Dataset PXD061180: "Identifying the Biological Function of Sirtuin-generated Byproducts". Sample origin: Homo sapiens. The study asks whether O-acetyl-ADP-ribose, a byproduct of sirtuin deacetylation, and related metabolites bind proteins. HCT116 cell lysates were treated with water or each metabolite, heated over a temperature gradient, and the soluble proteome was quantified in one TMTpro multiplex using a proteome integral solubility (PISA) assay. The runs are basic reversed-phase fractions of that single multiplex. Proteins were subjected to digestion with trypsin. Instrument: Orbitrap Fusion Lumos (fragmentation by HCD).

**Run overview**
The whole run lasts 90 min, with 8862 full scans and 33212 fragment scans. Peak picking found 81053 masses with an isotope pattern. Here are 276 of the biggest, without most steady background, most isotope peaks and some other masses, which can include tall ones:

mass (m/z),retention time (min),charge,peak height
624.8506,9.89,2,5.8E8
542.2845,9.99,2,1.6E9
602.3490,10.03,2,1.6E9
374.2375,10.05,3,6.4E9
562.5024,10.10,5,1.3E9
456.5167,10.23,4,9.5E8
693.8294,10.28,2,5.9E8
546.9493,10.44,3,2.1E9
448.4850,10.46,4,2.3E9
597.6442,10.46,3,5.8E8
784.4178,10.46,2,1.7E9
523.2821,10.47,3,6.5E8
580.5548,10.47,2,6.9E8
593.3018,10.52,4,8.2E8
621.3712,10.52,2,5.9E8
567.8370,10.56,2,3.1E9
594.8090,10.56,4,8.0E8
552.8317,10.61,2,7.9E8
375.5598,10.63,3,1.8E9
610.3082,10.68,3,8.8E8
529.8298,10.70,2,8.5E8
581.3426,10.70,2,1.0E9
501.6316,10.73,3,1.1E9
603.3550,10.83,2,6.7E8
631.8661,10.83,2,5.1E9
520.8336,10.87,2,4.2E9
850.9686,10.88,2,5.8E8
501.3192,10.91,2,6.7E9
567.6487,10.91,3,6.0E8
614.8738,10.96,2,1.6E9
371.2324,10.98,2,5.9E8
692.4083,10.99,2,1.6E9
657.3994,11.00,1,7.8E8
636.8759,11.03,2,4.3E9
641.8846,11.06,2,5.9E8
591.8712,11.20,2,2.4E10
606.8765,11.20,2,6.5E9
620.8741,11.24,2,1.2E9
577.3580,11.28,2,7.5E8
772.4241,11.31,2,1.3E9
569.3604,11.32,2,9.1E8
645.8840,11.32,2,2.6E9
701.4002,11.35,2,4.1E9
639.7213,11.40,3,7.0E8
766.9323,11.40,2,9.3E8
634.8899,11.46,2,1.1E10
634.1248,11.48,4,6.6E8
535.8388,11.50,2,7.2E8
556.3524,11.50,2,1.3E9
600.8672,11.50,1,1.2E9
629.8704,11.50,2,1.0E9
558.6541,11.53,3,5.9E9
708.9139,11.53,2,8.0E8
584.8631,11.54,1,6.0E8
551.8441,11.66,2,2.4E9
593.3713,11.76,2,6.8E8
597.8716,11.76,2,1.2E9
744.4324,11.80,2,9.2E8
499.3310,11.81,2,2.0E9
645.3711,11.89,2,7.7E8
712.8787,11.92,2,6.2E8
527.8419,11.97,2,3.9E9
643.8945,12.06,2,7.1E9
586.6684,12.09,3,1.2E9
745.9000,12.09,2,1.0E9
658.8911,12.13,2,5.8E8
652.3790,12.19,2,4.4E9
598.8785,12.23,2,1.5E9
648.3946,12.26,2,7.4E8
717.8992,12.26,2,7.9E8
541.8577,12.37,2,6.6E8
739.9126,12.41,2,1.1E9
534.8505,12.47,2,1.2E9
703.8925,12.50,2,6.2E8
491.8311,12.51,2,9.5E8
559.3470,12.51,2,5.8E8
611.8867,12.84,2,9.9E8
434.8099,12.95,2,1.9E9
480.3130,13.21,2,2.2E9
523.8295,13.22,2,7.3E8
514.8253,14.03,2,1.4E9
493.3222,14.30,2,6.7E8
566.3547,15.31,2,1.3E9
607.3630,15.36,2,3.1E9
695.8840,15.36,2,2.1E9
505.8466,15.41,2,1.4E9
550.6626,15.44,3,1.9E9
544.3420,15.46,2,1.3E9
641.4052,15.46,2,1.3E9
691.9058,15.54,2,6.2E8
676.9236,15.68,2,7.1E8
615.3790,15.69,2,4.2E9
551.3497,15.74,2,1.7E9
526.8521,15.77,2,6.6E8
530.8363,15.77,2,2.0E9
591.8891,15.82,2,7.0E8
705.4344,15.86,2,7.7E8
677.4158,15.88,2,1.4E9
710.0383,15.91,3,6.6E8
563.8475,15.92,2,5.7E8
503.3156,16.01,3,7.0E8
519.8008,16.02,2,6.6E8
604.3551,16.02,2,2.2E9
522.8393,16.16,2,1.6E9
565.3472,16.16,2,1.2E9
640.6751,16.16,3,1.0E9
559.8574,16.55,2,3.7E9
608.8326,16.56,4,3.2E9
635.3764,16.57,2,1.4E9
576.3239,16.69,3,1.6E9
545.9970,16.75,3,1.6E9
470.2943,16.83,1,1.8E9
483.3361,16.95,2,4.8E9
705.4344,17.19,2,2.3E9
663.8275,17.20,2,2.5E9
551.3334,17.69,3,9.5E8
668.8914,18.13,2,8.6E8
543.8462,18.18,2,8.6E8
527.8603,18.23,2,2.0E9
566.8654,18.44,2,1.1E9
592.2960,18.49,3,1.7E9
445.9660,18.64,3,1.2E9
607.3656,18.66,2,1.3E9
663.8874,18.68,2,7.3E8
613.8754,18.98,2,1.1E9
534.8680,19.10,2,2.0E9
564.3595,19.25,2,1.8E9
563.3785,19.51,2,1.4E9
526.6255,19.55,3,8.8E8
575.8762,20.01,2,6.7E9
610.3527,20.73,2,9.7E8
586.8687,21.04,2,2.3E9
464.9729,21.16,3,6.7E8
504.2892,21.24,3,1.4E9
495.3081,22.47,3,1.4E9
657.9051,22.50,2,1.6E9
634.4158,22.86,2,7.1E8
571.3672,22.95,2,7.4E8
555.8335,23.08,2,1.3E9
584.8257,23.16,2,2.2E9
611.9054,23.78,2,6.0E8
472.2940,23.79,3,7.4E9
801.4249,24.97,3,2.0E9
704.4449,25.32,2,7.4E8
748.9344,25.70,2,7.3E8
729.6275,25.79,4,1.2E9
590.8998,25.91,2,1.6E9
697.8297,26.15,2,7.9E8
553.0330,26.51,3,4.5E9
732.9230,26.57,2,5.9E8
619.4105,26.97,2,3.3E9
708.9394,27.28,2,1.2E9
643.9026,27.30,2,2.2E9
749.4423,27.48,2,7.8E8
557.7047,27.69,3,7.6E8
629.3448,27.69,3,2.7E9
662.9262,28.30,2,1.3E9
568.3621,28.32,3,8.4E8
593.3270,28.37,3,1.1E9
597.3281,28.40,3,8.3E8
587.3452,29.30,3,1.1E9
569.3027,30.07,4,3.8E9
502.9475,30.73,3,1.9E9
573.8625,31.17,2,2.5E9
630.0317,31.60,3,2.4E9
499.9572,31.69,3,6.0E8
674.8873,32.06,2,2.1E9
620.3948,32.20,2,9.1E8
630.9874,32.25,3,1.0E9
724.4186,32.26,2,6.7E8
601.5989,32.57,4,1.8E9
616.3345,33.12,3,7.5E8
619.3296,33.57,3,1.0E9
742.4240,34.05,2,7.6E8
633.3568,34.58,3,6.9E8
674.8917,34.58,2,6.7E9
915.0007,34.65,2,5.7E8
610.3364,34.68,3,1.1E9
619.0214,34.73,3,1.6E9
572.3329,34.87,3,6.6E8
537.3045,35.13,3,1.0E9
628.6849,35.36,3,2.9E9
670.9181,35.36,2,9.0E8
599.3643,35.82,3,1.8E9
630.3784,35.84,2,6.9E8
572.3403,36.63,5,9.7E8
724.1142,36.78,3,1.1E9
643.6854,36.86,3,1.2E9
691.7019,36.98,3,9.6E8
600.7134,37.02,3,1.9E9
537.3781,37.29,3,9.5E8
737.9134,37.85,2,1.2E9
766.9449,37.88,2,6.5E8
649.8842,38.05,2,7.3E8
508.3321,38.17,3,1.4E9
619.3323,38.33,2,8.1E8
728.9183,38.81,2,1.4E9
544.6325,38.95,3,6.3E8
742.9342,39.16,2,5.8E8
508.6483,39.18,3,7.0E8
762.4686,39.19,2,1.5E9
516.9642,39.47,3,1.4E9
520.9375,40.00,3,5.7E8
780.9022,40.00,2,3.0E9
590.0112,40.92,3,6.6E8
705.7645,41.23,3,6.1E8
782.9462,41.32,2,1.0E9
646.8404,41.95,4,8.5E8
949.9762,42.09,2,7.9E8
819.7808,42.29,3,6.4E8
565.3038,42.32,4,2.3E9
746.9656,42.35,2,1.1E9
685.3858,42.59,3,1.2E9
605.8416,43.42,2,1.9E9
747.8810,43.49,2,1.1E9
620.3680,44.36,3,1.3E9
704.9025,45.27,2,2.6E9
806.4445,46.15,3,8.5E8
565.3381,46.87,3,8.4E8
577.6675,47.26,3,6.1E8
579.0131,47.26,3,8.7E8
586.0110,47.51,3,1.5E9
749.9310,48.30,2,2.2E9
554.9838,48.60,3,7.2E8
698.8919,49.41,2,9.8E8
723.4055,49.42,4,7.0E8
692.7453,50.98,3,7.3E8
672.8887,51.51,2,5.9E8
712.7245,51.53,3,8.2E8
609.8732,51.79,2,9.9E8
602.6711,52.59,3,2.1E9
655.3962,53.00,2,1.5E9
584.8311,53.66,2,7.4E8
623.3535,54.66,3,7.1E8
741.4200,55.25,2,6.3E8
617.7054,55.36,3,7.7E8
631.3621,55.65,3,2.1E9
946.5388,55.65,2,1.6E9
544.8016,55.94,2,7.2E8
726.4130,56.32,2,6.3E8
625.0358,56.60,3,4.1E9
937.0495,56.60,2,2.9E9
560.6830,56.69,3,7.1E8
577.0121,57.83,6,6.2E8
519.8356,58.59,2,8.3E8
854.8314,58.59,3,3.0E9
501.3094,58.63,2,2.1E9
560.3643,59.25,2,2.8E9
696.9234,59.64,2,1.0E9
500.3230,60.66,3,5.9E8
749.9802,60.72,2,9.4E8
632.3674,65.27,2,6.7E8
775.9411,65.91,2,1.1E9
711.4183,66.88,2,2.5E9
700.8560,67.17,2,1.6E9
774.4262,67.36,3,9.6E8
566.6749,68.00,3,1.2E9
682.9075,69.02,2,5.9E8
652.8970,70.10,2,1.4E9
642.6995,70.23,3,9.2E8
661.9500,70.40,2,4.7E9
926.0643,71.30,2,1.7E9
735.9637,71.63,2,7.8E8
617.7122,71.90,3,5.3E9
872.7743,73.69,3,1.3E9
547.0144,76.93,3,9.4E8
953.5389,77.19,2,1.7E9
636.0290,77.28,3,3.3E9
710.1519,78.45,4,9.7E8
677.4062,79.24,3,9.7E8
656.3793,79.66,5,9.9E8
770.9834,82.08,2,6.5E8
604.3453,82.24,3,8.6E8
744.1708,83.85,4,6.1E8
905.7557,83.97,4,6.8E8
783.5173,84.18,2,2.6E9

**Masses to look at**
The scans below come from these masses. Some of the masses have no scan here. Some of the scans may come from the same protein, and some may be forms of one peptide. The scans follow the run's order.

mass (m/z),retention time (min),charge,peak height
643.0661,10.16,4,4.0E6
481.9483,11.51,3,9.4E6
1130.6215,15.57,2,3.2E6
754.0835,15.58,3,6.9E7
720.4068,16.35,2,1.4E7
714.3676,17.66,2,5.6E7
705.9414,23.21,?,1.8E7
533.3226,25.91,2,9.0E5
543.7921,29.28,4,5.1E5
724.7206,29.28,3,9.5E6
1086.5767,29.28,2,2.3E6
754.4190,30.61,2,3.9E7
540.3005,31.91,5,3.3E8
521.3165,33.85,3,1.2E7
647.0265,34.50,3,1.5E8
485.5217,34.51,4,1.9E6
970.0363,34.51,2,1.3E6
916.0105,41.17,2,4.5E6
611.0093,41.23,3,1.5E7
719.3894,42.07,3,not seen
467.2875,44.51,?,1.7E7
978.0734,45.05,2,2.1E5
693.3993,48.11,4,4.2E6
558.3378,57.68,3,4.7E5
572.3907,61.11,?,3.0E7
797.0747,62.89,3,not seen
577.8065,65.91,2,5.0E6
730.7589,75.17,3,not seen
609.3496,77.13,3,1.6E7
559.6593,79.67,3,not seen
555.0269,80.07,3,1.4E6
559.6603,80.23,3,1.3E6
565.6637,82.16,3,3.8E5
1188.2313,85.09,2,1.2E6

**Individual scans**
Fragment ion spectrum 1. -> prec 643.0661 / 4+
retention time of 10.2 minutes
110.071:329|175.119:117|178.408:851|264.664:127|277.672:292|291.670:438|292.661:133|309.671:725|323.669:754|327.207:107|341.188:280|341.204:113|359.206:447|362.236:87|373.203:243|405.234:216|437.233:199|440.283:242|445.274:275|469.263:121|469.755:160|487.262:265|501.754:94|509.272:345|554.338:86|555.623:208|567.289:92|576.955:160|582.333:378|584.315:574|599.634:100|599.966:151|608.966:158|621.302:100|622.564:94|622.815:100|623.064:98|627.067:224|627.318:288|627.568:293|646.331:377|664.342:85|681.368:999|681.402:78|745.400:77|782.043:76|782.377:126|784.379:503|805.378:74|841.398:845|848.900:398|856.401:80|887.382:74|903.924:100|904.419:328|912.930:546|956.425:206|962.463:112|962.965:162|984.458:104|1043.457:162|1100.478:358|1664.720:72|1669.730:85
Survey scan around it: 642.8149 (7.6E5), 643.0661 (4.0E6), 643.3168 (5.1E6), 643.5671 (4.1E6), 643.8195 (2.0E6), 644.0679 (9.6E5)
Top hit: no reliable match

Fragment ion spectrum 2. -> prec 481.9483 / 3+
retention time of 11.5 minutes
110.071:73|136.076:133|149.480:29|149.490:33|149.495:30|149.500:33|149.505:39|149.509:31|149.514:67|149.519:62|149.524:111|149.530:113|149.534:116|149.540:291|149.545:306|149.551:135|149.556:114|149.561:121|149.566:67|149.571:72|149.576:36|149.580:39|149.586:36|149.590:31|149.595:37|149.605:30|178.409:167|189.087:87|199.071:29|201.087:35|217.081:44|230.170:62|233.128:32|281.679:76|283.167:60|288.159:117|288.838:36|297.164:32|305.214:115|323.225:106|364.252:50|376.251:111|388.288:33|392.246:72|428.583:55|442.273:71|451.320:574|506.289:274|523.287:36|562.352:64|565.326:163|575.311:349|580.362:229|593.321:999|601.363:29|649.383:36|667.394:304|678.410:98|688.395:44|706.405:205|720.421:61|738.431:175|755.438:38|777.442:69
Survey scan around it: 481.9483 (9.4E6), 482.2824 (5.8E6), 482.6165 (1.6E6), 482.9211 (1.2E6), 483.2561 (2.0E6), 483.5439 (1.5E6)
Top hit: [TMTpro]-SNSLASEK[TMTpro] (very strong)
From: TBC1 domain family member 4 (TBC1D4, O60343)
What each peak is: b3 (593.321), y1 (451.320), b3-H2O (575.311), y3 (667.394), b2 (506.289), y2 (580.362), b4 (706.405), y4 (738.431), a3 (565.326), cleaved tag (305.214), a4 (678.410), int. SE-CO (189.087), y2-H2O++ (281.679), b1 (392.246), b5 (777.442), y2-H2O (562.352), y4-H2O (720.421), a1 (364.252), b4-H2O (688.395), int. SE (217.081), y3-H2O (649.383), int. SE-H2O (199.071)

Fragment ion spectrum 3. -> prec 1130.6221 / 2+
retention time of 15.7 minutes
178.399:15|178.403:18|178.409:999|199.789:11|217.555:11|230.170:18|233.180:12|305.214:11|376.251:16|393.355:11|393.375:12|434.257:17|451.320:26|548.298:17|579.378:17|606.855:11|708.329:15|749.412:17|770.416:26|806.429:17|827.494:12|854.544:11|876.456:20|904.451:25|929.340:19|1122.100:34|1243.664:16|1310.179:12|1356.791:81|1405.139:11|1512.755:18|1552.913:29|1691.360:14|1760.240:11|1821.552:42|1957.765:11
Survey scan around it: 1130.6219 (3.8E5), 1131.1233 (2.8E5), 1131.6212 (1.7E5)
Top hit: [TMTpro]-ENC[Carbamidomethyl]PVPGK[TMTpro]PGEAVAAR (strong)
From: Thymidine kinase, cytosolic (TK1, P04183)
What each peak is: y11 (1356.791), precursor-NH3++ (1122.100), y13 (1552.913), y8 (770.416), b5 (904.451), a5 (876.456), b2 (548.298), b1 (434.257), b3 (708.329), cleaved tag (305.214)

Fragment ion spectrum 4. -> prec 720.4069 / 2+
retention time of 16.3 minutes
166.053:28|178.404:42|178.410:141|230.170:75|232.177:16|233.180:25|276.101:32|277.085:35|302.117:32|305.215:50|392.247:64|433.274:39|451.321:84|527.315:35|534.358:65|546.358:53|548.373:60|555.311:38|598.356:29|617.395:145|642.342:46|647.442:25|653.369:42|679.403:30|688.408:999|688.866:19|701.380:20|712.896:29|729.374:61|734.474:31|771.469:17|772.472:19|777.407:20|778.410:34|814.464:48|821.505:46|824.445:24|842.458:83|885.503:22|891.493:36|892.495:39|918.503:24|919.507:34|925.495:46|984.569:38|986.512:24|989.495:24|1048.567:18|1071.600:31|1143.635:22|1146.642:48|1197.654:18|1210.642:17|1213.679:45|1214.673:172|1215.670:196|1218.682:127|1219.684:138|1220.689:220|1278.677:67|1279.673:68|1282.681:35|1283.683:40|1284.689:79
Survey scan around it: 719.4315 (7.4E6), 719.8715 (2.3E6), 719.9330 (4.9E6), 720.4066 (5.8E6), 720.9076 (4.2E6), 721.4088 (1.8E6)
Top hit: [TMTpro]-SYSSLM[Oxidation]K[TMTpro] (strong)
From: Coiled-coil domain-containing protein 25 (CCDC25, Q86WR0)
What each peak is: precursor-CH4SO++ (688.408), y1 (451.321), b5 (842.458), y2-CH4SO (534.358), b1 (392.247), b4 (729.374), cleaved tag (305.215), a5 (814.464), b3 (642.342), y5-CH4SO (821.505), b6-CH4SO (925.495), y6-CH4SO (984.569), b2 (555.311), a2 (527.315), y4-CH4SO (734.474), y2 (598.356), y3-CH4SO (647.442), b6 (989.495), b5-H2O (824.445), y5 (885.503), a4 (701.380), y6 (1048.567)

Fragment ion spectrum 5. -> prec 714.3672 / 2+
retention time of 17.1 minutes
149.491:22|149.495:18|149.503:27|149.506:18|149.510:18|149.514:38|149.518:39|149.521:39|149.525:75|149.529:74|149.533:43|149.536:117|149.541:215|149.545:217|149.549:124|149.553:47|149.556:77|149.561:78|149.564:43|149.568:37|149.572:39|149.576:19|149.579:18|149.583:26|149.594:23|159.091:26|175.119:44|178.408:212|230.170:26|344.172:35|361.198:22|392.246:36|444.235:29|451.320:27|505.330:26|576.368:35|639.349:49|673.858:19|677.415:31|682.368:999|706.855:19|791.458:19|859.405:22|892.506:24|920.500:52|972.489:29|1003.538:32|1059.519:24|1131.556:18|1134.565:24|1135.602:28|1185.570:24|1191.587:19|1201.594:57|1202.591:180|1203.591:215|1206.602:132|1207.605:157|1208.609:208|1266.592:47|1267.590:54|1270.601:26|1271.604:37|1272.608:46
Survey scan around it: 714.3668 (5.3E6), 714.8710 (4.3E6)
Top hit: [TMTpro]-SLATNEM[Oxidation]WR (strong)
From: Single-stranded DNA-binding protein, mitochondrial (SSBP1, Q04837)
What each peak is: precursor-CH4SO++ (682.368), b6 (920.500), y1 (175.119), b1 (392.246), y2-NH3 (344.172), b3 (576.368), b7-CH4SO (1003.538), b4 (677.415), y3-CH4SO (444.235), y8-CH4SO (972.489), b2 (505.330), immonium W (159.091), a6 (892.506), y2 (361.198), y7-CH4SO (859.405), b5 (791.458)

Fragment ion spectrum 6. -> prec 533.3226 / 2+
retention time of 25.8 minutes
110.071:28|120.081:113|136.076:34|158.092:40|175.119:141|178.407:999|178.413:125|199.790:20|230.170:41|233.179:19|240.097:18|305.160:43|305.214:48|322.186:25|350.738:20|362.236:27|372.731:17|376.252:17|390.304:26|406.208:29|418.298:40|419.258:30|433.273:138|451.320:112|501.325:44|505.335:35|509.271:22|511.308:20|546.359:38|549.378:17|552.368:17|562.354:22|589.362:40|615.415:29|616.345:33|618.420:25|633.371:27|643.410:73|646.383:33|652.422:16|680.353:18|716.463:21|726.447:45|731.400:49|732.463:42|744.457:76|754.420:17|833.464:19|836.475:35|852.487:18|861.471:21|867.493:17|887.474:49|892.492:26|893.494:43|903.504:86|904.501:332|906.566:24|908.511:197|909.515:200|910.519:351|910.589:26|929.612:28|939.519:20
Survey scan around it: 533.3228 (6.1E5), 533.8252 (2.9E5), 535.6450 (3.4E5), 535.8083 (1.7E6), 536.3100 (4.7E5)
Top hit: [TMTpro]-GAPLTFR (moderate)
From: E3 ubiquitin-protein ligase RNF130 (RNF130, Q86XS8), if the peptide is right
What each peak is: y1 (175.119), b2 (433.273), immonium F (120.081), b5 (744.457), b4 (643.410), cleaved tag (305.214), b5-H2O (726.447), y2-NH3 (305.160), y1-NH3 (158.092), y5-NH3 (616.345), y3-NH3 (406.208), a4 (615.415), y5 (633.371), b1 (362.236), y2 (322.186), a5 (716.463)

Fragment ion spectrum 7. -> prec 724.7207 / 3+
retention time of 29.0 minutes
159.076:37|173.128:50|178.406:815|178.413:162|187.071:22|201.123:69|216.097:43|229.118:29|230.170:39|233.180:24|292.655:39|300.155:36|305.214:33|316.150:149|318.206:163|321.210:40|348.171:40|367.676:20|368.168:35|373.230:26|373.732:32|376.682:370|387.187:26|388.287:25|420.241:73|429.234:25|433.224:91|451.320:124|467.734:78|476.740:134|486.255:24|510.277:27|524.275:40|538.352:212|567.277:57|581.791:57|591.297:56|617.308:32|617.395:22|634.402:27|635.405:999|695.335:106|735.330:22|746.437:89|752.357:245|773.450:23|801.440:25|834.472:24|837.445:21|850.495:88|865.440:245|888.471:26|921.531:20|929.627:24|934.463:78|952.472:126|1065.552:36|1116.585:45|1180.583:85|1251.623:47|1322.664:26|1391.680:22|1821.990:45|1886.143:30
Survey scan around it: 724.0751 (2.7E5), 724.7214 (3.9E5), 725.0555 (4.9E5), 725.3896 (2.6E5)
Top hit: [TMTpro]-DM[Oxidation]QGLSLDAASQPSK[TMTpro] (very strong)
From: Multivesicular body subunit 12A (MVB12A, Q96EY5)
What each peak is: y3 (635.405), b5 (865.440), b4 (752.357), y2 (538.352), y3++ (318.206), int. SLD (316.150), b6 (952.472), y1 (451.320), b3 (695.335), y4-NH3 (746.437), y5 (850.495), b8 (1180.583), b6-H2O (934.463), b1 (420.241), int. LS (201.123), b2 (567.277), int. LS-CO (173.128), b9 (1251.623), b8-CH4SO (1116.585), int. SQ (216.097), int. AS (159.076), int. LDA (300.155), b7 (1065.552), cleaved tag (305.214), int. LD (229.118), b6-CH4SO (888.471), b10 (1322.664), y4-H2O++ (373.230), int. SLDA (387.187), int. LSLD (429.234), b5-CH4SO (801.440), y3-H2O (617.395), int. DA (187.071), b11-H2O (1391.680), b4-NH3 (735.330), a5 (837.445), y6 (921.531)

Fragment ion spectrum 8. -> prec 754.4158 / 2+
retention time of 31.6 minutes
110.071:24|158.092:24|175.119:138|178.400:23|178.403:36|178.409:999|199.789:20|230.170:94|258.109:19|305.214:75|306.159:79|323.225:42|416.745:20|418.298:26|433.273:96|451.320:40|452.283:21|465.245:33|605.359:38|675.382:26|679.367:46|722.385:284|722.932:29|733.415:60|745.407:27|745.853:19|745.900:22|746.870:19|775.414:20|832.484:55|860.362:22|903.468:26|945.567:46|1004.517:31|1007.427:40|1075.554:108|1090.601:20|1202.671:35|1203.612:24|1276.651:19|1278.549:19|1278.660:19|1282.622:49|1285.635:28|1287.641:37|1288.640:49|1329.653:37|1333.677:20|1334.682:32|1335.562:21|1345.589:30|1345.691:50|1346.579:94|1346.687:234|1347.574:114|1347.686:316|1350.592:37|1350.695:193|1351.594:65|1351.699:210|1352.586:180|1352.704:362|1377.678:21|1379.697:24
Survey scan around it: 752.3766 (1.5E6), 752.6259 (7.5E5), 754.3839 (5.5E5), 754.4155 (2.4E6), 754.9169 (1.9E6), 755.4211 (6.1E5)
Top hit: [TMTpro]-QATQVLQEMR (very strong)
From: Pleckstrin homology domain-containing family O member 2 (PLEKHO2, Q8TD55)
What each peak is: y1 (175.119), y9 (1075.554), b1 (433.273), y2 (306.159), cleaved tag (305.214), b4 (733.415), b5 (832.484), b6 (945.567), b3 (605.359), b8 (1202.671), y8 (1004.517), precursor-H2O++ (745.407), y7 (903.468), y1-NH3 (158.092), precursor-NH3++ (745.900), y6 (775.414)

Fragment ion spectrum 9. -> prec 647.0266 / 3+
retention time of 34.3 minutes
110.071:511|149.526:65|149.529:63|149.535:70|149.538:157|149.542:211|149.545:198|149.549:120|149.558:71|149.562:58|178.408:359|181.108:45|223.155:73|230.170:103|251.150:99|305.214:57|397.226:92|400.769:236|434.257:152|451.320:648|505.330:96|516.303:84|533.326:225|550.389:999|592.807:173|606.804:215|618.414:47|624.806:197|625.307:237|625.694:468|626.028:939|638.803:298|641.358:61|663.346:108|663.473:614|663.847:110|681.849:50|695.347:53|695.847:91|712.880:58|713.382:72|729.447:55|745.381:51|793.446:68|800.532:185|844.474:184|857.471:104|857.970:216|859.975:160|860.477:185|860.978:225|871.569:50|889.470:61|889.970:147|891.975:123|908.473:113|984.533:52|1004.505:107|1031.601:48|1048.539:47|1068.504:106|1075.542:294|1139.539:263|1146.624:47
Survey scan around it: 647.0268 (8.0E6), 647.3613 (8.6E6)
Top hit: [TMTpro]-EVLM[Oxidation]DC[Carbamidomethyl]AHLVK[TMTpro] (very strong)
From: Coiled-coil domain-containing protein 25 (CCDC25, Q86WR0)
What each peak is: y2 (550.389), precursor-CH4SO+++ M+1 (626.028), y1 (451.320), y3 (663.473), immonium H (110.071), precursor-CH4SO+++ (625.694), b8++ (638.803), b7-CH4SO (1075.542), b7 (1139.539), y4++ (400.769), b2 (533.326), y4 (800.532), b5-CH4SO (844.474), b1 (434.257), b5 (908.473), b6-CH4SO (1004.505), b6 (1068.504), int. HL (251.150), a2 (505.330), y6++ (516.303), int. HL-CO (223.155), b4 (793.446), precursor-NH3+++ (641.358), cleaved tag (305.214), b4-CH4SO (729.447), b9++ (695.347), y5 (871.569), y6 (1031.601), a3 (618.414), y7 (1146.624)

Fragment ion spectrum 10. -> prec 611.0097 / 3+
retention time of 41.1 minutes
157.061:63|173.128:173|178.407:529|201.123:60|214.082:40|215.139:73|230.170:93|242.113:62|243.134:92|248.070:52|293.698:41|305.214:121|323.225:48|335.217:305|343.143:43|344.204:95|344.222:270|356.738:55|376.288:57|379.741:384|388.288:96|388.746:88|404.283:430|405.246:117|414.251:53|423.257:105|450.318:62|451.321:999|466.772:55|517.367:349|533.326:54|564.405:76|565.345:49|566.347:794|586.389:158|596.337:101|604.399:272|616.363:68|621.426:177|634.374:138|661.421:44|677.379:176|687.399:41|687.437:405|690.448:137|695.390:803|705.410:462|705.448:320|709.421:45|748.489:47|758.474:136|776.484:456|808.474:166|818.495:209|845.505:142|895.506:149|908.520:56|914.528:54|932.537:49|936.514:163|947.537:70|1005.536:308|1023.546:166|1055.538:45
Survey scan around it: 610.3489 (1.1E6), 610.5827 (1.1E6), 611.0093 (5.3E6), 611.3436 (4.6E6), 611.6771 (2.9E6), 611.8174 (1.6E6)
Top hit: [TMTpro]-VISTAC[Carbamidomethyl]SLEDK[TMTpro] (very strong)
From: Quinone oxidoreductase-like protein 1 (CRYZL1, O95825)
What each peak is: y1 (451.321), y3 (695.390), y2 (566.347), b5 (776.484), b1 (404.283), b4-H2O (687.437), b2 (517.367), b4 (705.448), b7-H2O (1005.536), b3 (604.399), y3-H2O (677.379), int. IS-CO (173.128), y4 (808.474), b7 (1023.546), b6 (936.514), b3-H2O (586.389), y5 (895.506), b5-H2O (758.474), cleaved tag (305.214), int. LE (243.134), int. LE-CO (215.139), int. IS (201.123), a1 (376.288), a6 (908.520), int. C[Carbamidomethyl]S (248.070), a5 (748.489), y6 (1055.538)

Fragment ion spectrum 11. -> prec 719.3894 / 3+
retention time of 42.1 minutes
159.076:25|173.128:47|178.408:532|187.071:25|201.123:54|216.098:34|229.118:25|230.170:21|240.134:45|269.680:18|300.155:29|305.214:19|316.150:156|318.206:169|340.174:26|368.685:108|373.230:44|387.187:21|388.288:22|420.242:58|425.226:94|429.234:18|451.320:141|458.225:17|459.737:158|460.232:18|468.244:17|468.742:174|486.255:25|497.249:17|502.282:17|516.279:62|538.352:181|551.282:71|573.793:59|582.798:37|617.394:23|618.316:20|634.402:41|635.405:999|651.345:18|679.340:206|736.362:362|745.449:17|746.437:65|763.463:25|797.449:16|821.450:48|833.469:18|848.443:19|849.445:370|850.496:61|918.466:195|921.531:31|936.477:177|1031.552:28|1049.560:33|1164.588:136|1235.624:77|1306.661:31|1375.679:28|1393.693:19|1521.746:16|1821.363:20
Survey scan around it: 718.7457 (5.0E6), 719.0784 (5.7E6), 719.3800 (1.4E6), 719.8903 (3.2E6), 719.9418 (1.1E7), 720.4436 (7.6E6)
Relative to scan 7, the neutral mass is about 15.99 Da lighter. Shared peaks include that scan's b1, y1, y2, y3, y3++, y5 and y6. Shifted by that mass: scan 7's b2 to 551.282, b3 to 679.340, b4 to 736.362, b5 to 849.445, b6 to 936.477.
Top hit: [TMTpro]-DMQGLSLDAASQPSK[TMTpro] (very strong)
From: Multivesicular body subunit 12A (MVB12A, Q96EY5)
What each peak is: y3 (635.405), b5 (849.445), b4 (736.362), b3 (679.340), b6-H2O (918.466), y2 (538.352), b6 (936.477), y3++ (318.206), int. SLD (316.150), y1 (451.320), b8 (1164.588), b9 (1235.624), b2 (551.282), y4-NH3 (746.437), y5 (850.496), b1 (420.242), int. LS (201.123), a5 (821.450), int. LS-CO (173.128), y4-H2O++ (373.230), int. SQ (216.098), b7 (1049.560), y6 (921.531), b10 (1306.661), int. LDA (300.155), b7-H2O (1031.552), b11-H2O (1375.679), y4 (763.463), int. AS (159.076), int. LD (229.118), int. DA (187.071), y3-H2O (617.394), int. SLDA (387.187), cleaved tag (305.214), b11 (1393.693), y2++ (269.680), a3 (651.345), int. LSLD (429.234), y5-NH3 (833.469), y4-H2O (745.449), b12 (1521.746)

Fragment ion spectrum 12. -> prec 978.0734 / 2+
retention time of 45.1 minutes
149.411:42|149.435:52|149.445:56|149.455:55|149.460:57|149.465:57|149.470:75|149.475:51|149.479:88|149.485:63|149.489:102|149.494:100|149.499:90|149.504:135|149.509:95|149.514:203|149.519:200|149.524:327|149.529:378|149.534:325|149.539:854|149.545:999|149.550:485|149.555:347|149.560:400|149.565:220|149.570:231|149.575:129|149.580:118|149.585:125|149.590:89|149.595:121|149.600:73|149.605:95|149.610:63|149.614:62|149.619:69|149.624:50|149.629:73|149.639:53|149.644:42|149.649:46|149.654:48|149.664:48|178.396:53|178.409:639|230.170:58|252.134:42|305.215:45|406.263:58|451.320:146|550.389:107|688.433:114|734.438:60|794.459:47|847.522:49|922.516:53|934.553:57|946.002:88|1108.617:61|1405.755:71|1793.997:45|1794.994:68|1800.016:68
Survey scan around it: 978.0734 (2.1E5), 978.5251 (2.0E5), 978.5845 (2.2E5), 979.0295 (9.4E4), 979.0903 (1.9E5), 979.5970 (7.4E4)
Top hit: [TMTpro]-TLSQLSVQEDVK[TMTpro] (strong)
From: Activin receptor type-1B (ACVR1B, P36896)
What each peak is: y1 (451.320), y2 (550.389), b10 (1405.755), y7 (1108.617), b4 (734.438), b1 (406.263), b6 (934.553), y5 (922.516), b5 (847.522), y4 (794.459), cleaved tag (305.215)

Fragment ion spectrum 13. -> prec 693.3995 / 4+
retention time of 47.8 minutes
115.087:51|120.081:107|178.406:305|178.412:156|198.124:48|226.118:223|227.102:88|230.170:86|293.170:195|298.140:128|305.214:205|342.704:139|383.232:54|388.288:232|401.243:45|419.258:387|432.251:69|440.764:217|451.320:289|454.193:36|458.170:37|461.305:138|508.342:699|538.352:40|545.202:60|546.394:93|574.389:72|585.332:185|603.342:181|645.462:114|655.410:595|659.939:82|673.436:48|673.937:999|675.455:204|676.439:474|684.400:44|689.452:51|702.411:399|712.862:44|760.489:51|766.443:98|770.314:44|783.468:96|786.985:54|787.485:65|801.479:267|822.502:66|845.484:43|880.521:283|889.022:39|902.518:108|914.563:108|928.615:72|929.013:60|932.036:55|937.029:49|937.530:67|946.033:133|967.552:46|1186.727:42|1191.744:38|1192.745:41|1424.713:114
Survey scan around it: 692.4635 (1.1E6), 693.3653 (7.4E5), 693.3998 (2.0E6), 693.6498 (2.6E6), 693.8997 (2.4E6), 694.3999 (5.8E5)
Top hit: [TMTpro]-NPSVVIK[TMTpro]PEAC[Carbamidomethyl]SPQFGK[TMTpro] (very strong)
From: ATR-interacting protein (ATRIP, Q8WXE1)
What each peak is: b7++ (673.937), y2 (508.342), y3 (655.410), b4 (702.411), b1 (419.258), y1 (451.320), y5 (880.521), b5 (801.479), int. PQ (226.118), y5++ (440.764), cleaved tag (305.214), b3-H2O (585.332), b3 (603.342), b12++ (946.033), int. PEA (298.140), int. VIK[TMTpro] (645.462), y10 (1424.713), b11++ (902.518), b6 (914.563), immonium F (120.081), y4-NH3 (766.443), y4 (783.468), int. IK[TMTpro] (546.394), int. PE (227.102), int. PSVVIK[TMTpro] (928.615), y5-NH3++ (432.251), b12-H2O++ M+1 (937.530), b10++ (822.502), b9++ M+1 (787.485), int. PEAC[Carbamidomethyl]S (545.202), y11++ (929.013), b9++ (786.985), b12-H2O++ (937.029), int. PQ-CO (198.124), y6 (967.552), y10++ (712.862), b4-H2O (684.400), int. PEAC[Carbamidomethyl] (458.170)

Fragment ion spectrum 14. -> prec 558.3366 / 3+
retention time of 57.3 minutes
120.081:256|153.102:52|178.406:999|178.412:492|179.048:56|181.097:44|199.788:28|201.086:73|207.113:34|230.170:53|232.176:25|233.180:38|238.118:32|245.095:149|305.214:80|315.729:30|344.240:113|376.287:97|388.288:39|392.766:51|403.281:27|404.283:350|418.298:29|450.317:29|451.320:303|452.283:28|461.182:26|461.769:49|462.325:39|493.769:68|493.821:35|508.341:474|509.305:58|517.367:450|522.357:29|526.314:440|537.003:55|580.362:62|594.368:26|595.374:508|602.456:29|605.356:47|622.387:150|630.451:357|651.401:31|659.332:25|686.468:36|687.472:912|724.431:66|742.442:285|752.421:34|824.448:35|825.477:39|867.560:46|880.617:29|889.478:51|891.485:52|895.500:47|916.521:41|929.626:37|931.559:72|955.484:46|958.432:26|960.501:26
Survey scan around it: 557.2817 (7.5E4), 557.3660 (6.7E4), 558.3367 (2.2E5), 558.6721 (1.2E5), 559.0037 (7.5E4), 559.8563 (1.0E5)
Top hit: [TMTpro]-VILGPM[Oxidation]FSGK[TMTpro] (very strong)
From: Thymidine kinase, cytosolic (TK1, P04183)
What each peak is: b4 (687.472), y3 (595.374), y2 (508.341), b2 (517.367), b3 (630.451), b1 (404.283), y1 (451.320), y4 (742.442), immonium F (120.081), int. PM[Oxidation] (245.095), a1 (376.287), cleaved tag (305.214), b6 (931.559), y6++ (493.769), y4-H2O (724.431), precursor-CH4SO+++ (537.003), y5 (889.478), y6-CH4SO++ (461.769), b6-CH4SO (867.560), y5-CH4SO (825.477), a3 (602.456)

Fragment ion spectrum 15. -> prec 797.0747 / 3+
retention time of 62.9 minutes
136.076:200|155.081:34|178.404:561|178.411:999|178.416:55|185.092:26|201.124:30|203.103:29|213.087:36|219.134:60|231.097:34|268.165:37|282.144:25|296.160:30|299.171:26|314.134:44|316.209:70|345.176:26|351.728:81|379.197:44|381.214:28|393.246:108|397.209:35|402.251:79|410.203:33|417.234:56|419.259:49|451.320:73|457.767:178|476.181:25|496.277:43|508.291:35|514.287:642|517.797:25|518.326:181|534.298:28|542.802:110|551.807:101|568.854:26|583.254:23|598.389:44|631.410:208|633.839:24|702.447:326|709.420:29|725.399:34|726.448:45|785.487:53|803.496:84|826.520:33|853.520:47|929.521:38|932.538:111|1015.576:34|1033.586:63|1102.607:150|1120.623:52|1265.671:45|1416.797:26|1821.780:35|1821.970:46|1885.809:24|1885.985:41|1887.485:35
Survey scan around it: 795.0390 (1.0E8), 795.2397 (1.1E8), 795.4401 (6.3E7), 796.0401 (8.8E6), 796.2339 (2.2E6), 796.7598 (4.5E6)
Top hit: [TMTpro]-NVIATETSYVTGSTM[Oxidation]PPTTV (very strong)
From: Desmoglein-2 (DSG2, Q14126)
What each peak is: y5 (514.287), b4 (702.447), b3 (631.410), immonium Y (136.076), b2 (518.326), b8-H2O (1102.607), b6 (932.538), b5 (803.496), b7 (1033.586), y2 (219.134), y4 (417.234), b5-H2O (785.487), b8 (1120.623), b1 (419.259), b9-H2O (1265.671), y5-H2O (496.277), int. TE-H2O (213.087), int. PPTT (397.209), b7-H2O (1015.576), int. TE (231.097), y2-H2O (201.124), int. PPT (296.160), int. TT (203.103), int. TT-H2O (185.092), int. VTGS (345.176)

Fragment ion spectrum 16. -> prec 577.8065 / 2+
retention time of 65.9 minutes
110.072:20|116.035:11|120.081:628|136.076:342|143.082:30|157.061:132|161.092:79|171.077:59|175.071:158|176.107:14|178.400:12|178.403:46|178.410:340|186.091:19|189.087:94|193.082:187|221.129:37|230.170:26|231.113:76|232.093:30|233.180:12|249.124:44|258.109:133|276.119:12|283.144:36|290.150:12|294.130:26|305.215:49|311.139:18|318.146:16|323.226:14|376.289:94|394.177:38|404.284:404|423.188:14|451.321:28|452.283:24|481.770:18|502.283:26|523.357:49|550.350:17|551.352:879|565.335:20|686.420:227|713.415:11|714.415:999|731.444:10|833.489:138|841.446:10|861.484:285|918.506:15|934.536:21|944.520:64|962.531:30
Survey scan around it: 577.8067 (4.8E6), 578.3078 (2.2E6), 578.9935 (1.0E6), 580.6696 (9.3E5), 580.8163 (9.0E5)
Top hit: [TMTpro]-VFYFTSS (strong)
From: Coiled-coil domain-containing protein 25 (CCDC25, Q86WR0)
What each peak is: b3 (714.415), b2 (551.352), immonium F (120.081), b1 (404.284), immonium Y (136.076), b4 (861.484), a3 (686.420), y2 (193.082), y2-H2O (175.071), a4 (833.489), a1 (376.289), int. TS (189.087), int. TS-CO (161.092), int. FT-H2O (231.113), b5-H2O (944.520), int. TS-H2O (171.077), cleaved tag (305.215), a2 (523.357), int. FT (249.124), int. FT-CO (221.129), int. FY-CO (283.144), b5 (962.531), y3 (294.130), a5 (934.536), int. FY (311.139), y4-H2O (423.188), y3-H2O (276.119)

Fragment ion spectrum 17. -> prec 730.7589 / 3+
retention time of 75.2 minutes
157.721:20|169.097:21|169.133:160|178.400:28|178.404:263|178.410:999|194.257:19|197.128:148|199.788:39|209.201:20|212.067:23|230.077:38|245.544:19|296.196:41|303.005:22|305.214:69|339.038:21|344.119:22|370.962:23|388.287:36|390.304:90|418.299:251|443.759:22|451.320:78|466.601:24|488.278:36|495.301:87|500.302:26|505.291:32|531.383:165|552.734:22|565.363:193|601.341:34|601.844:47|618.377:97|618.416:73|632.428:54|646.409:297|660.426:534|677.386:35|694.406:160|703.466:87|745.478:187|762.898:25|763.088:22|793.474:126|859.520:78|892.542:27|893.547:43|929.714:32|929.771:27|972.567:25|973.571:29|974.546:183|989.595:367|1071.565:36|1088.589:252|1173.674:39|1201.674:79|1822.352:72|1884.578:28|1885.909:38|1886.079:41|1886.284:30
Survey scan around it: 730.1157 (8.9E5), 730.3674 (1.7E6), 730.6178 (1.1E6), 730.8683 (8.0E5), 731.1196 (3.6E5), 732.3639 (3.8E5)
Top hit: [TMTpro]-ILDVNDNIPVVENK[TMTpro] (very strong)
From: Desmoglein-2 (DSG2, Q14126)
What each peak is: y6 (989.595), b3 (646.409), b7 (1088.589), b1 (418.299), y2 (565.363), b4 (745.478), b6 (974.546), b2 (531.383), int. PV-CO (169.133), y3 (694.406), int. PV (197.128), y4 (793.474), a1 (390.304), y6++ (495.301), b8 (1201.674), y1 (451.320), b5 (859.520), a3 (618.416), cleaved tag (305.214), int. PVV (296.196), a8 (1173.674), int. ND (230.077), b7-NH3 (1071.565), y6-NH3 M+1 (973.571), y5 (892.542), y6-NH3 (972.567), int. NDN (344.119)

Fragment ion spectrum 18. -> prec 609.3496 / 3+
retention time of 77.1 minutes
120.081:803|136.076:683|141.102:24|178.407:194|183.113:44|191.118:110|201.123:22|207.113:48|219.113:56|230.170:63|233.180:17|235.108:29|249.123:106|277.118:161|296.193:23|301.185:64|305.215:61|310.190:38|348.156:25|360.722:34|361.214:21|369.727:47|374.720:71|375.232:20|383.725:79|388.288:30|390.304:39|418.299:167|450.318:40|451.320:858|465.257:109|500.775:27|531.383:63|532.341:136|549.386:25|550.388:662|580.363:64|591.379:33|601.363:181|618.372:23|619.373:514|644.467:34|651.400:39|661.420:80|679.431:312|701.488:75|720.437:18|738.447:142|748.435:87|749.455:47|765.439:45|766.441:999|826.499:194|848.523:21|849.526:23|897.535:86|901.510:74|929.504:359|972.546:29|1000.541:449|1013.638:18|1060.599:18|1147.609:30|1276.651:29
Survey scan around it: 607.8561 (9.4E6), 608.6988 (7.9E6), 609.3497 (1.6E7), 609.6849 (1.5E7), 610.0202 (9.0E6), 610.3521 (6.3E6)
Top hit: [TMTpro]-INSFYAFEVK[TMTpro] (very strong)
From: Probable glutathione peroxidase 8 (GPX8, Q8TED1)
What each peak is: b4 (766.441), y1 (451.320), immonium F (120.081), immonium Y (136.076), y2 (550.388), b3 (619.373), b6 (1000.541), b5 (929.504), y3 (679.431), y4 (826.499), b3-H2O (601.363), b1 (418.299), int. FE (277.118), a4 (738.447), b2 (532.341), int. AF-CO (191.118), int. FE-CO (249.123), b4-H2O (748.435), y5 (897.535), y3-H2O (661.420), a5 (901.510), cleaved tag (305.215), int. AF (219.113), int. SF-CO (207.113), a1 (390.304), a3 (591.379), b7 (1147.609), b8 (1276.651), int. SF (235.108), a6 (972.546), int. AFE (348.156), y6 (1060.599)

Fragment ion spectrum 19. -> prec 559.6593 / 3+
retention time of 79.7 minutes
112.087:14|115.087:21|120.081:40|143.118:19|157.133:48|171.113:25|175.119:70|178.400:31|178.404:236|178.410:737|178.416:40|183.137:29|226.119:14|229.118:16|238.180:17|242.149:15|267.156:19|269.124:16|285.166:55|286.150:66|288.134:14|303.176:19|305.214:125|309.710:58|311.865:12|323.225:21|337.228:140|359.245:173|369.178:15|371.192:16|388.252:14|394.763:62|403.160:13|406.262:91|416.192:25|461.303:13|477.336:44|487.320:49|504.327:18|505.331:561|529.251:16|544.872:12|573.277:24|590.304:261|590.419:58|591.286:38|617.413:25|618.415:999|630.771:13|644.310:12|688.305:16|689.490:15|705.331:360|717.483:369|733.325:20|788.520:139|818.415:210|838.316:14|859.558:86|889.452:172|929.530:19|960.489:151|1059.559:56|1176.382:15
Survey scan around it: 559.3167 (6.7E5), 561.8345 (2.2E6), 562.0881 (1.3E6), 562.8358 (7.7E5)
Top hit: [TMTpro]-TVIVAALDGT[Dehydrated]FQR (strong)
From: Thymidine kinase, cytosolic (TK1, P04183)
What each peak is: b3 (618.415), b2 (505.331), b4 (717.483), y6 (705.331), y5 (590.304), y7 (818.415), y8 (889.452), y9 (960.489), b5 (788.520), cleaved tag (305.214), b1 (406.262), b6 (859.558), y1 (175.119), y2-NH3 (286.150), a3 (590.419), y10 (1059.559), y2-H2O (285.166), b2-H2O (487.320), a2 (477.336), immonium F (120.081), int. VA (171.113), int. GT[Dehydrated]FQ (416.192), y5-NH3 (573.277), int. VA-CO (143.118), y2 (303.176), y6-NH3 (688.305), int. AALD (371.192), int. LD (229.118), int. VAA (242.149), a4 (689.490), int. LDGT[Dehydrated] (369.178), immonium R-NH3 (112.087), int. GT[Dehydrated]F (288.134), int. DGT[Dehydrated]F (403.160)

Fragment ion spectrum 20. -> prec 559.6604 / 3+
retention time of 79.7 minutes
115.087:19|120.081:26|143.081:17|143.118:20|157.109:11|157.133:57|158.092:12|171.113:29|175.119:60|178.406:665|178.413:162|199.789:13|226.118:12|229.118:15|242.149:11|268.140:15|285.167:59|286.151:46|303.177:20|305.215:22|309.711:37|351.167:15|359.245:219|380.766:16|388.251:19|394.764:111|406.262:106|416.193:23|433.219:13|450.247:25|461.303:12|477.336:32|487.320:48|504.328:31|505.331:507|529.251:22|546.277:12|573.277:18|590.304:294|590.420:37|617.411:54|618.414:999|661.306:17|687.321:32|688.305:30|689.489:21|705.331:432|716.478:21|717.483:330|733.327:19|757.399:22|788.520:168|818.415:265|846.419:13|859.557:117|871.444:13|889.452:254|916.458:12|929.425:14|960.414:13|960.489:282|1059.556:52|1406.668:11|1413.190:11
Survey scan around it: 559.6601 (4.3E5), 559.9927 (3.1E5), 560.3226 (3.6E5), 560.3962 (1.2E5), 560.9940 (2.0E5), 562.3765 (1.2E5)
The same precursor as scan 19 and at about the same time. The peaks in common include that scan's y1, y2, y5, y6, y7, y8, y9 and y10.
Top hit: [TMTpro]-TVIVAALDGT[Dehydrated]FQR (strong)
From: Thymidine kinase, cytosolic (TK1, P04183)
What each peak is: b3 (618.414), b2 (505.331), y6 (705.331), b4 (717.483), y5 (590.304), y9 (960.489), y7 (818.415), y8 (889.452), b5 (788.520), b6 (859.557), b1 (406.262), y1 (175.119), y2-H2O (285.167), y10 (1059.556), b2-H2O (487.320), y2-NH3 (286.151), a3 (590.420), y6-H2O (687.321), a2 (477.336), y6-NH3 (688.305), int. VA (171.113), immonium F (120.081), y3 (450.247), int. GT[Dehydrated]FQ (416.193), cleaved tag (305.215), a4 (689.489), y2 (303.177), int. VA-CO (143.118), int. AA-CO (115.087), y5-NH3 (573.277), int. AA (143.081), int. LD (229.118), y3-NH3 (433.219), y8-H2O (871.444), y1-NH3 (158.092), int. VAA (242.149), y1-H2O (157.109)

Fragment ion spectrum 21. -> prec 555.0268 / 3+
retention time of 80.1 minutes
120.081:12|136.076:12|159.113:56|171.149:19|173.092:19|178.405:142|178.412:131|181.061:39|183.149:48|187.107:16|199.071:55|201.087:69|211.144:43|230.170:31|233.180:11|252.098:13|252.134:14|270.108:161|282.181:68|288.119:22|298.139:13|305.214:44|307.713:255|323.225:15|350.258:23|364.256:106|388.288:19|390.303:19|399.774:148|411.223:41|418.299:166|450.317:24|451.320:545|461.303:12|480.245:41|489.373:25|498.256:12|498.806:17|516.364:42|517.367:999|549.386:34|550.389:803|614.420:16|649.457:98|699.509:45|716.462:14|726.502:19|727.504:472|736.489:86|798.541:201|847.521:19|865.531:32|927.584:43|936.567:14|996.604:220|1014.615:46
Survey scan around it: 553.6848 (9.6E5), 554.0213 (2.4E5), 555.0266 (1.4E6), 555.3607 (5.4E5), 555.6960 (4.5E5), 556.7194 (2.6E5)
Top hit: [TMTpro]-LVPLAESVVK[TMTpro] (very strong)
From: Thymidine kinase, cytosolic (TK1, P04183)
What each peak is: b2 (517.367), y2 (550.389), y1 (451.320), b4 (727.504), b7-H2O (996.604), b5 (798.541), b1 (418.299), int. AES-H2O (270.108), y3 (649.457), y4 (736.489), int. AE (201.087), int. PLA (282.181), int. SV-CO (159.113), int. PL-CO (183.149), b7 (1014.615), a4 (699.509), cleaved tag (305.214), int. PL (211.144), b6 (927.584), int. PLAE (411.223), y5 (865.531), a2 (489.373), int. AES (288.119), y5-H2O (847.521), a1 (390.303), int. AE-CO (173.092), b3 (614.420), int. SV (187.107), y6 (936.567), int. PLAES (498.256)

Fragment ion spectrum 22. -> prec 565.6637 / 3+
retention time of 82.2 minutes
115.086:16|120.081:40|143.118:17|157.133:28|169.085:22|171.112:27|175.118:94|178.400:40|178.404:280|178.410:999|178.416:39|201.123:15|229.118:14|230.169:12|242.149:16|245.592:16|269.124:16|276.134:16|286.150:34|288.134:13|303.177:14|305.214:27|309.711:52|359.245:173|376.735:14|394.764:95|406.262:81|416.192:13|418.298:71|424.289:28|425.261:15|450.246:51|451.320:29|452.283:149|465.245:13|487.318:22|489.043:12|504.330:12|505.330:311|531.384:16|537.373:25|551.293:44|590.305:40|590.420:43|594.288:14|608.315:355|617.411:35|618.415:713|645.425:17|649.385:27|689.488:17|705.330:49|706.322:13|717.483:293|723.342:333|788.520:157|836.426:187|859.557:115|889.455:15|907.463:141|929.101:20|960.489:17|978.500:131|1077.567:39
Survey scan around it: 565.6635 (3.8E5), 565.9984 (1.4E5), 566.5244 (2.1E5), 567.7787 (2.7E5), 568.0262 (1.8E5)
Relative to scan 20, this peptide measures about 18.01 Da heavier. Recurring here: that scan's b2, b3, b4, b5, b6, y1, y2 and y3. Moved by the same mass: scan 20's y5 to 608.315, y6 to 723.342, y7 to 836.426, y8 to 907.463, y9 to 978.500.
Top hit: [TMTpro]-TVIVAALDGTFQR (very strong)
From: Thymidine kinase, cytosolic (TK1, P04183)
What each peak is: b3 (618.415), y5 (608.315), y6 (723.342), b2 (505.330), b4 (717.483), y7 (836.426), b5 (788.520), y8 (907.463), y9 (978.500), b6 (859.557), y1 (175.118), b1 (406.262), y3 (450.246), y6-H2O (705.330), y4 (551.293), a3 (590.420), immonium F (120.081), y5-H2O (590.305), y10 (1077.567), y2-NH3 (286.150), cleaved tag (305.214), int. VA (171.112), b2-H2O (487.318), y9-H2O (960.489), a4 (689.488), int. VA-CO (143.118), int. FQ (276.134), int. VAA (242.149), y8-H2O (889.455), int. LD-CO (201.123), int. LD (229.118), y2 (303.177), y6-NH3 (706.322)

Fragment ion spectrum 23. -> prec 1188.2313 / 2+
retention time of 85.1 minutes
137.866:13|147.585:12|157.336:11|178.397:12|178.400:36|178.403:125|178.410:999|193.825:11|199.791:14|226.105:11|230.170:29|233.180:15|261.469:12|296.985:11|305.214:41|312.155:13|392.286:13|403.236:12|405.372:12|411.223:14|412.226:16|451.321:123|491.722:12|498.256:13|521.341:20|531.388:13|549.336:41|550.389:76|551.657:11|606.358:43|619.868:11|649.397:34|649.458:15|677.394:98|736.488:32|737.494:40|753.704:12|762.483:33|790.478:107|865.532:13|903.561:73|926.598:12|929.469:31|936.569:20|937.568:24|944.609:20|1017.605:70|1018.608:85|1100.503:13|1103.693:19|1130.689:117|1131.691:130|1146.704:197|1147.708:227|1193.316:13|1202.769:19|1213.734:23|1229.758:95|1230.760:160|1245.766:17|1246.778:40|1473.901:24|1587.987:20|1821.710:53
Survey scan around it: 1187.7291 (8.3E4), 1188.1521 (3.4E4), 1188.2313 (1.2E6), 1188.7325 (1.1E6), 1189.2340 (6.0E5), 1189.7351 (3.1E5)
Against scan 21, this peptide measures about 712.39 Da heavier. The peaks in common include that scan's y1, y2, y3, y4, y5 and y6. Shifted by that mass: scan 21's b1 to 1130.689 (b8 here), b2 to 1229.758 (b9 here).
Top hit: [TMTpro]-PFGAILNLVPLAESVVK[TMTpro] (very strong)
From: Thymidine kinase, cytosolic (TK1, P04183)
What each peak is: y8 M+1 (1147.708), y8 (1146.704), b8 M+1 (1131.691), y1 (451.321), b8 (1130.689), b5 (790.478), b4 (677.394), b9 (1229.758), b7 M+1 (1018.608), y2 (550.389), b6 (903.561), b7 (1017.605), b3 (606.358), b2 (549.336), cleaved tag (305.214), a4 (649.397), a5 (762.483), y4 (736.488), a2 (521.341), y6 (936.569), y9 (1245.766), y3 (649.458), int. PLAE (411.223), y5 (865.532), int. PLAES (498.256)

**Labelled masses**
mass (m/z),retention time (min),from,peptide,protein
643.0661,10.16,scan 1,unassigned,-
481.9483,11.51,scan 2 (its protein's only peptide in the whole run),[TMTpro]-SNSLASEK[TMTpro],TBC1D4 (rests on one peptide)
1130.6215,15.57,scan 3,[TMTpro]-ENC[Carbamidomethyl]PVPGK[TMTpro]PGEAVAAR,TK1
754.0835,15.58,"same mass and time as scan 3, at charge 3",[TMTpro]-ENC[Carbamidomethyl]PVPGK[TMTpro]PGEAVAAR,TK1
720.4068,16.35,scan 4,[TMTpro]-SYSSLM[Oxidation]K[TMTpro],CCDC25
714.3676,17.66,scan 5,[TMTpro]-SLATNEM[Oxidation]WR,SSBP1
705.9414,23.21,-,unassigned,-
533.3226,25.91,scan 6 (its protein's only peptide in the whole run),[TMTpro]-GAPLTFR (uncertain),"RNF130, if the peptide is right (rests on one peptide)"
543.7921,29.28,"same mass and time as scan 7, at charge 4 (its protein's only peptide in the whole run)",[TMTpro]-DM[Oxidation]QGLSLDAASQPSK[TMTpro],MVB12A (rests on one peptide)
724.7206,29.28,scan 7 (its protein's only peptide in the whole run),[TMTpro]-DM[Oxidation]QGLSLDAASQPSK[TMTpro],MVB12A (rests on one peptide)
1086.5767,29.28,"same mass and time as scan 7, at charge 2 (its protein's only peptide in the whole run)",[TMTpro]-DM[Oxidation]QGLSLDAASQPSK[TMTpro],MVB12A (rests on one peptide)
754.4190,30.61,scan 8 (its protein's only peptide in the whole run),[TMTpro]-QATQVLQEMR,PLEKHO2 (rests on one peptide)
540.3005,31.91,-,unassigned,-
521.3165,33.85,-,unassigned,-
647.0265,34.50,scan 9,[TMTpro]-EVLM[Oxidation]DC[Carbamidomethyl]AHLVK[TMTpro],CCDC25
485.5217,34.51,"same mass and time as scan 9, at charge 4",[TMTpro]-EVLM[Oxidation]DC[Carbamidomethyl]AHLVK[TMTpro],CCDC25
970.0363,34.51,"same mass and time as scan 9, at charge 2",[TMTpro]-EVLM[Oxidation]DC[Carbamidomethyl]AHLVK[TMTpro],CCDC25
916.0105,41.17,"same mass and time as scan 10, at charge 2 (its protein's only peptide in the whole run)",[TMTpro]-VISTAC[Carbamidomethyl]SLEDK[TMTpro],CRYZL1 (rests on one peptide)
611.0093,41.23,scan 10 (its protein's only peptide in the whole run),[TMTpro]-VISTAC[Carbamidomethyl]SLEDK[TMTpro],CRYZL1 (rests on one peptide)
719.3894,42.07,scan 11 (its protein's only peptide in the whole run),[TMTpro]-DMQGLSLDAASQPSK[TMTpro],MVB12A (rests on one peptide)
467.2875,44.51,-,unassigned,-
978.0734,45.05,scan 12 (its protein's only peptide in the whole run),[TMTpro]-TLSQLSVQEDVK[TMTpro],ACVR1B (rests on one peptide)
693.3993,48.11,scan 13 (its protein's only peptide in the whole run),[TMTpro]-NPSVVIK[TMTpro]PEAC[Carbamidomethyl]SPQFGK[TMTpro],ATRIP (rests on one peptide)
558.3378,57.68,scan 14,[TMTpro]-VILGPM[Oxidation]FSGK[TMTpro],TK1
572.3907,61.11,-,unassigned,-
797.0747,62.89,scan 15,[TMTpro]-NVIATETSYVTGSTM[Oxidation]PPTTV,DSG2
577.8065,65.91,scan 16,[TMTpro]-VFYFTSS,CCDC25
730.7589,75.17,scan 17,[TMTpro]-ILDVNDNIPVVENK[TMTpro],DSG2
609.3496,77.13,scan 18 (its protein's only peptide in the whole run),[TMTpro]-INSFYAFEVK[TMTpro],GPX8 (rests on one peptide)
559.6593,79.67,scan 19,[TMTpro]-TVIVAALDGT[Dehydrated]FQR,TK1
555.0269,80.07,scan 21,[TMTpro]-LVPLAESVVK[TMTpro],TK1
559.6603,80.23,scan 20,[TMTpro]-TVIVAALDGT[Dehydrated]FQR,TK1
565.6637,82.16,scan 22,[TMTpro]-TVIVAALDGTFQR,TK1
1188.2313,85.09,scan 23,[TMTpro]-PFGAILNLVPLAESVVK[TMTpro],TK1

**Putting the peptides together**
- Scans 3, 14, 19, 20, 21, 22 and 23: 5 peptides of Thymidine kinase, cytosolic (TK1, P04183). These scans cover residues 23-32, 118-130, 132-148 and 204-219 of its 234 residues.
- Scans 4, 9 and 16: 3 peptides of Coiled-coil domain-containing protein 25 (CCDC25, Q86WR0). These scans cover residues 2-8, 66-76 and 185-191 of its 208 residues.
- Scans 15 and 17: 2 peptides of Desmoglein-2 (DSG2, Q14126). These scans cover residues 262-275 and 932-951 of its 1118 residues.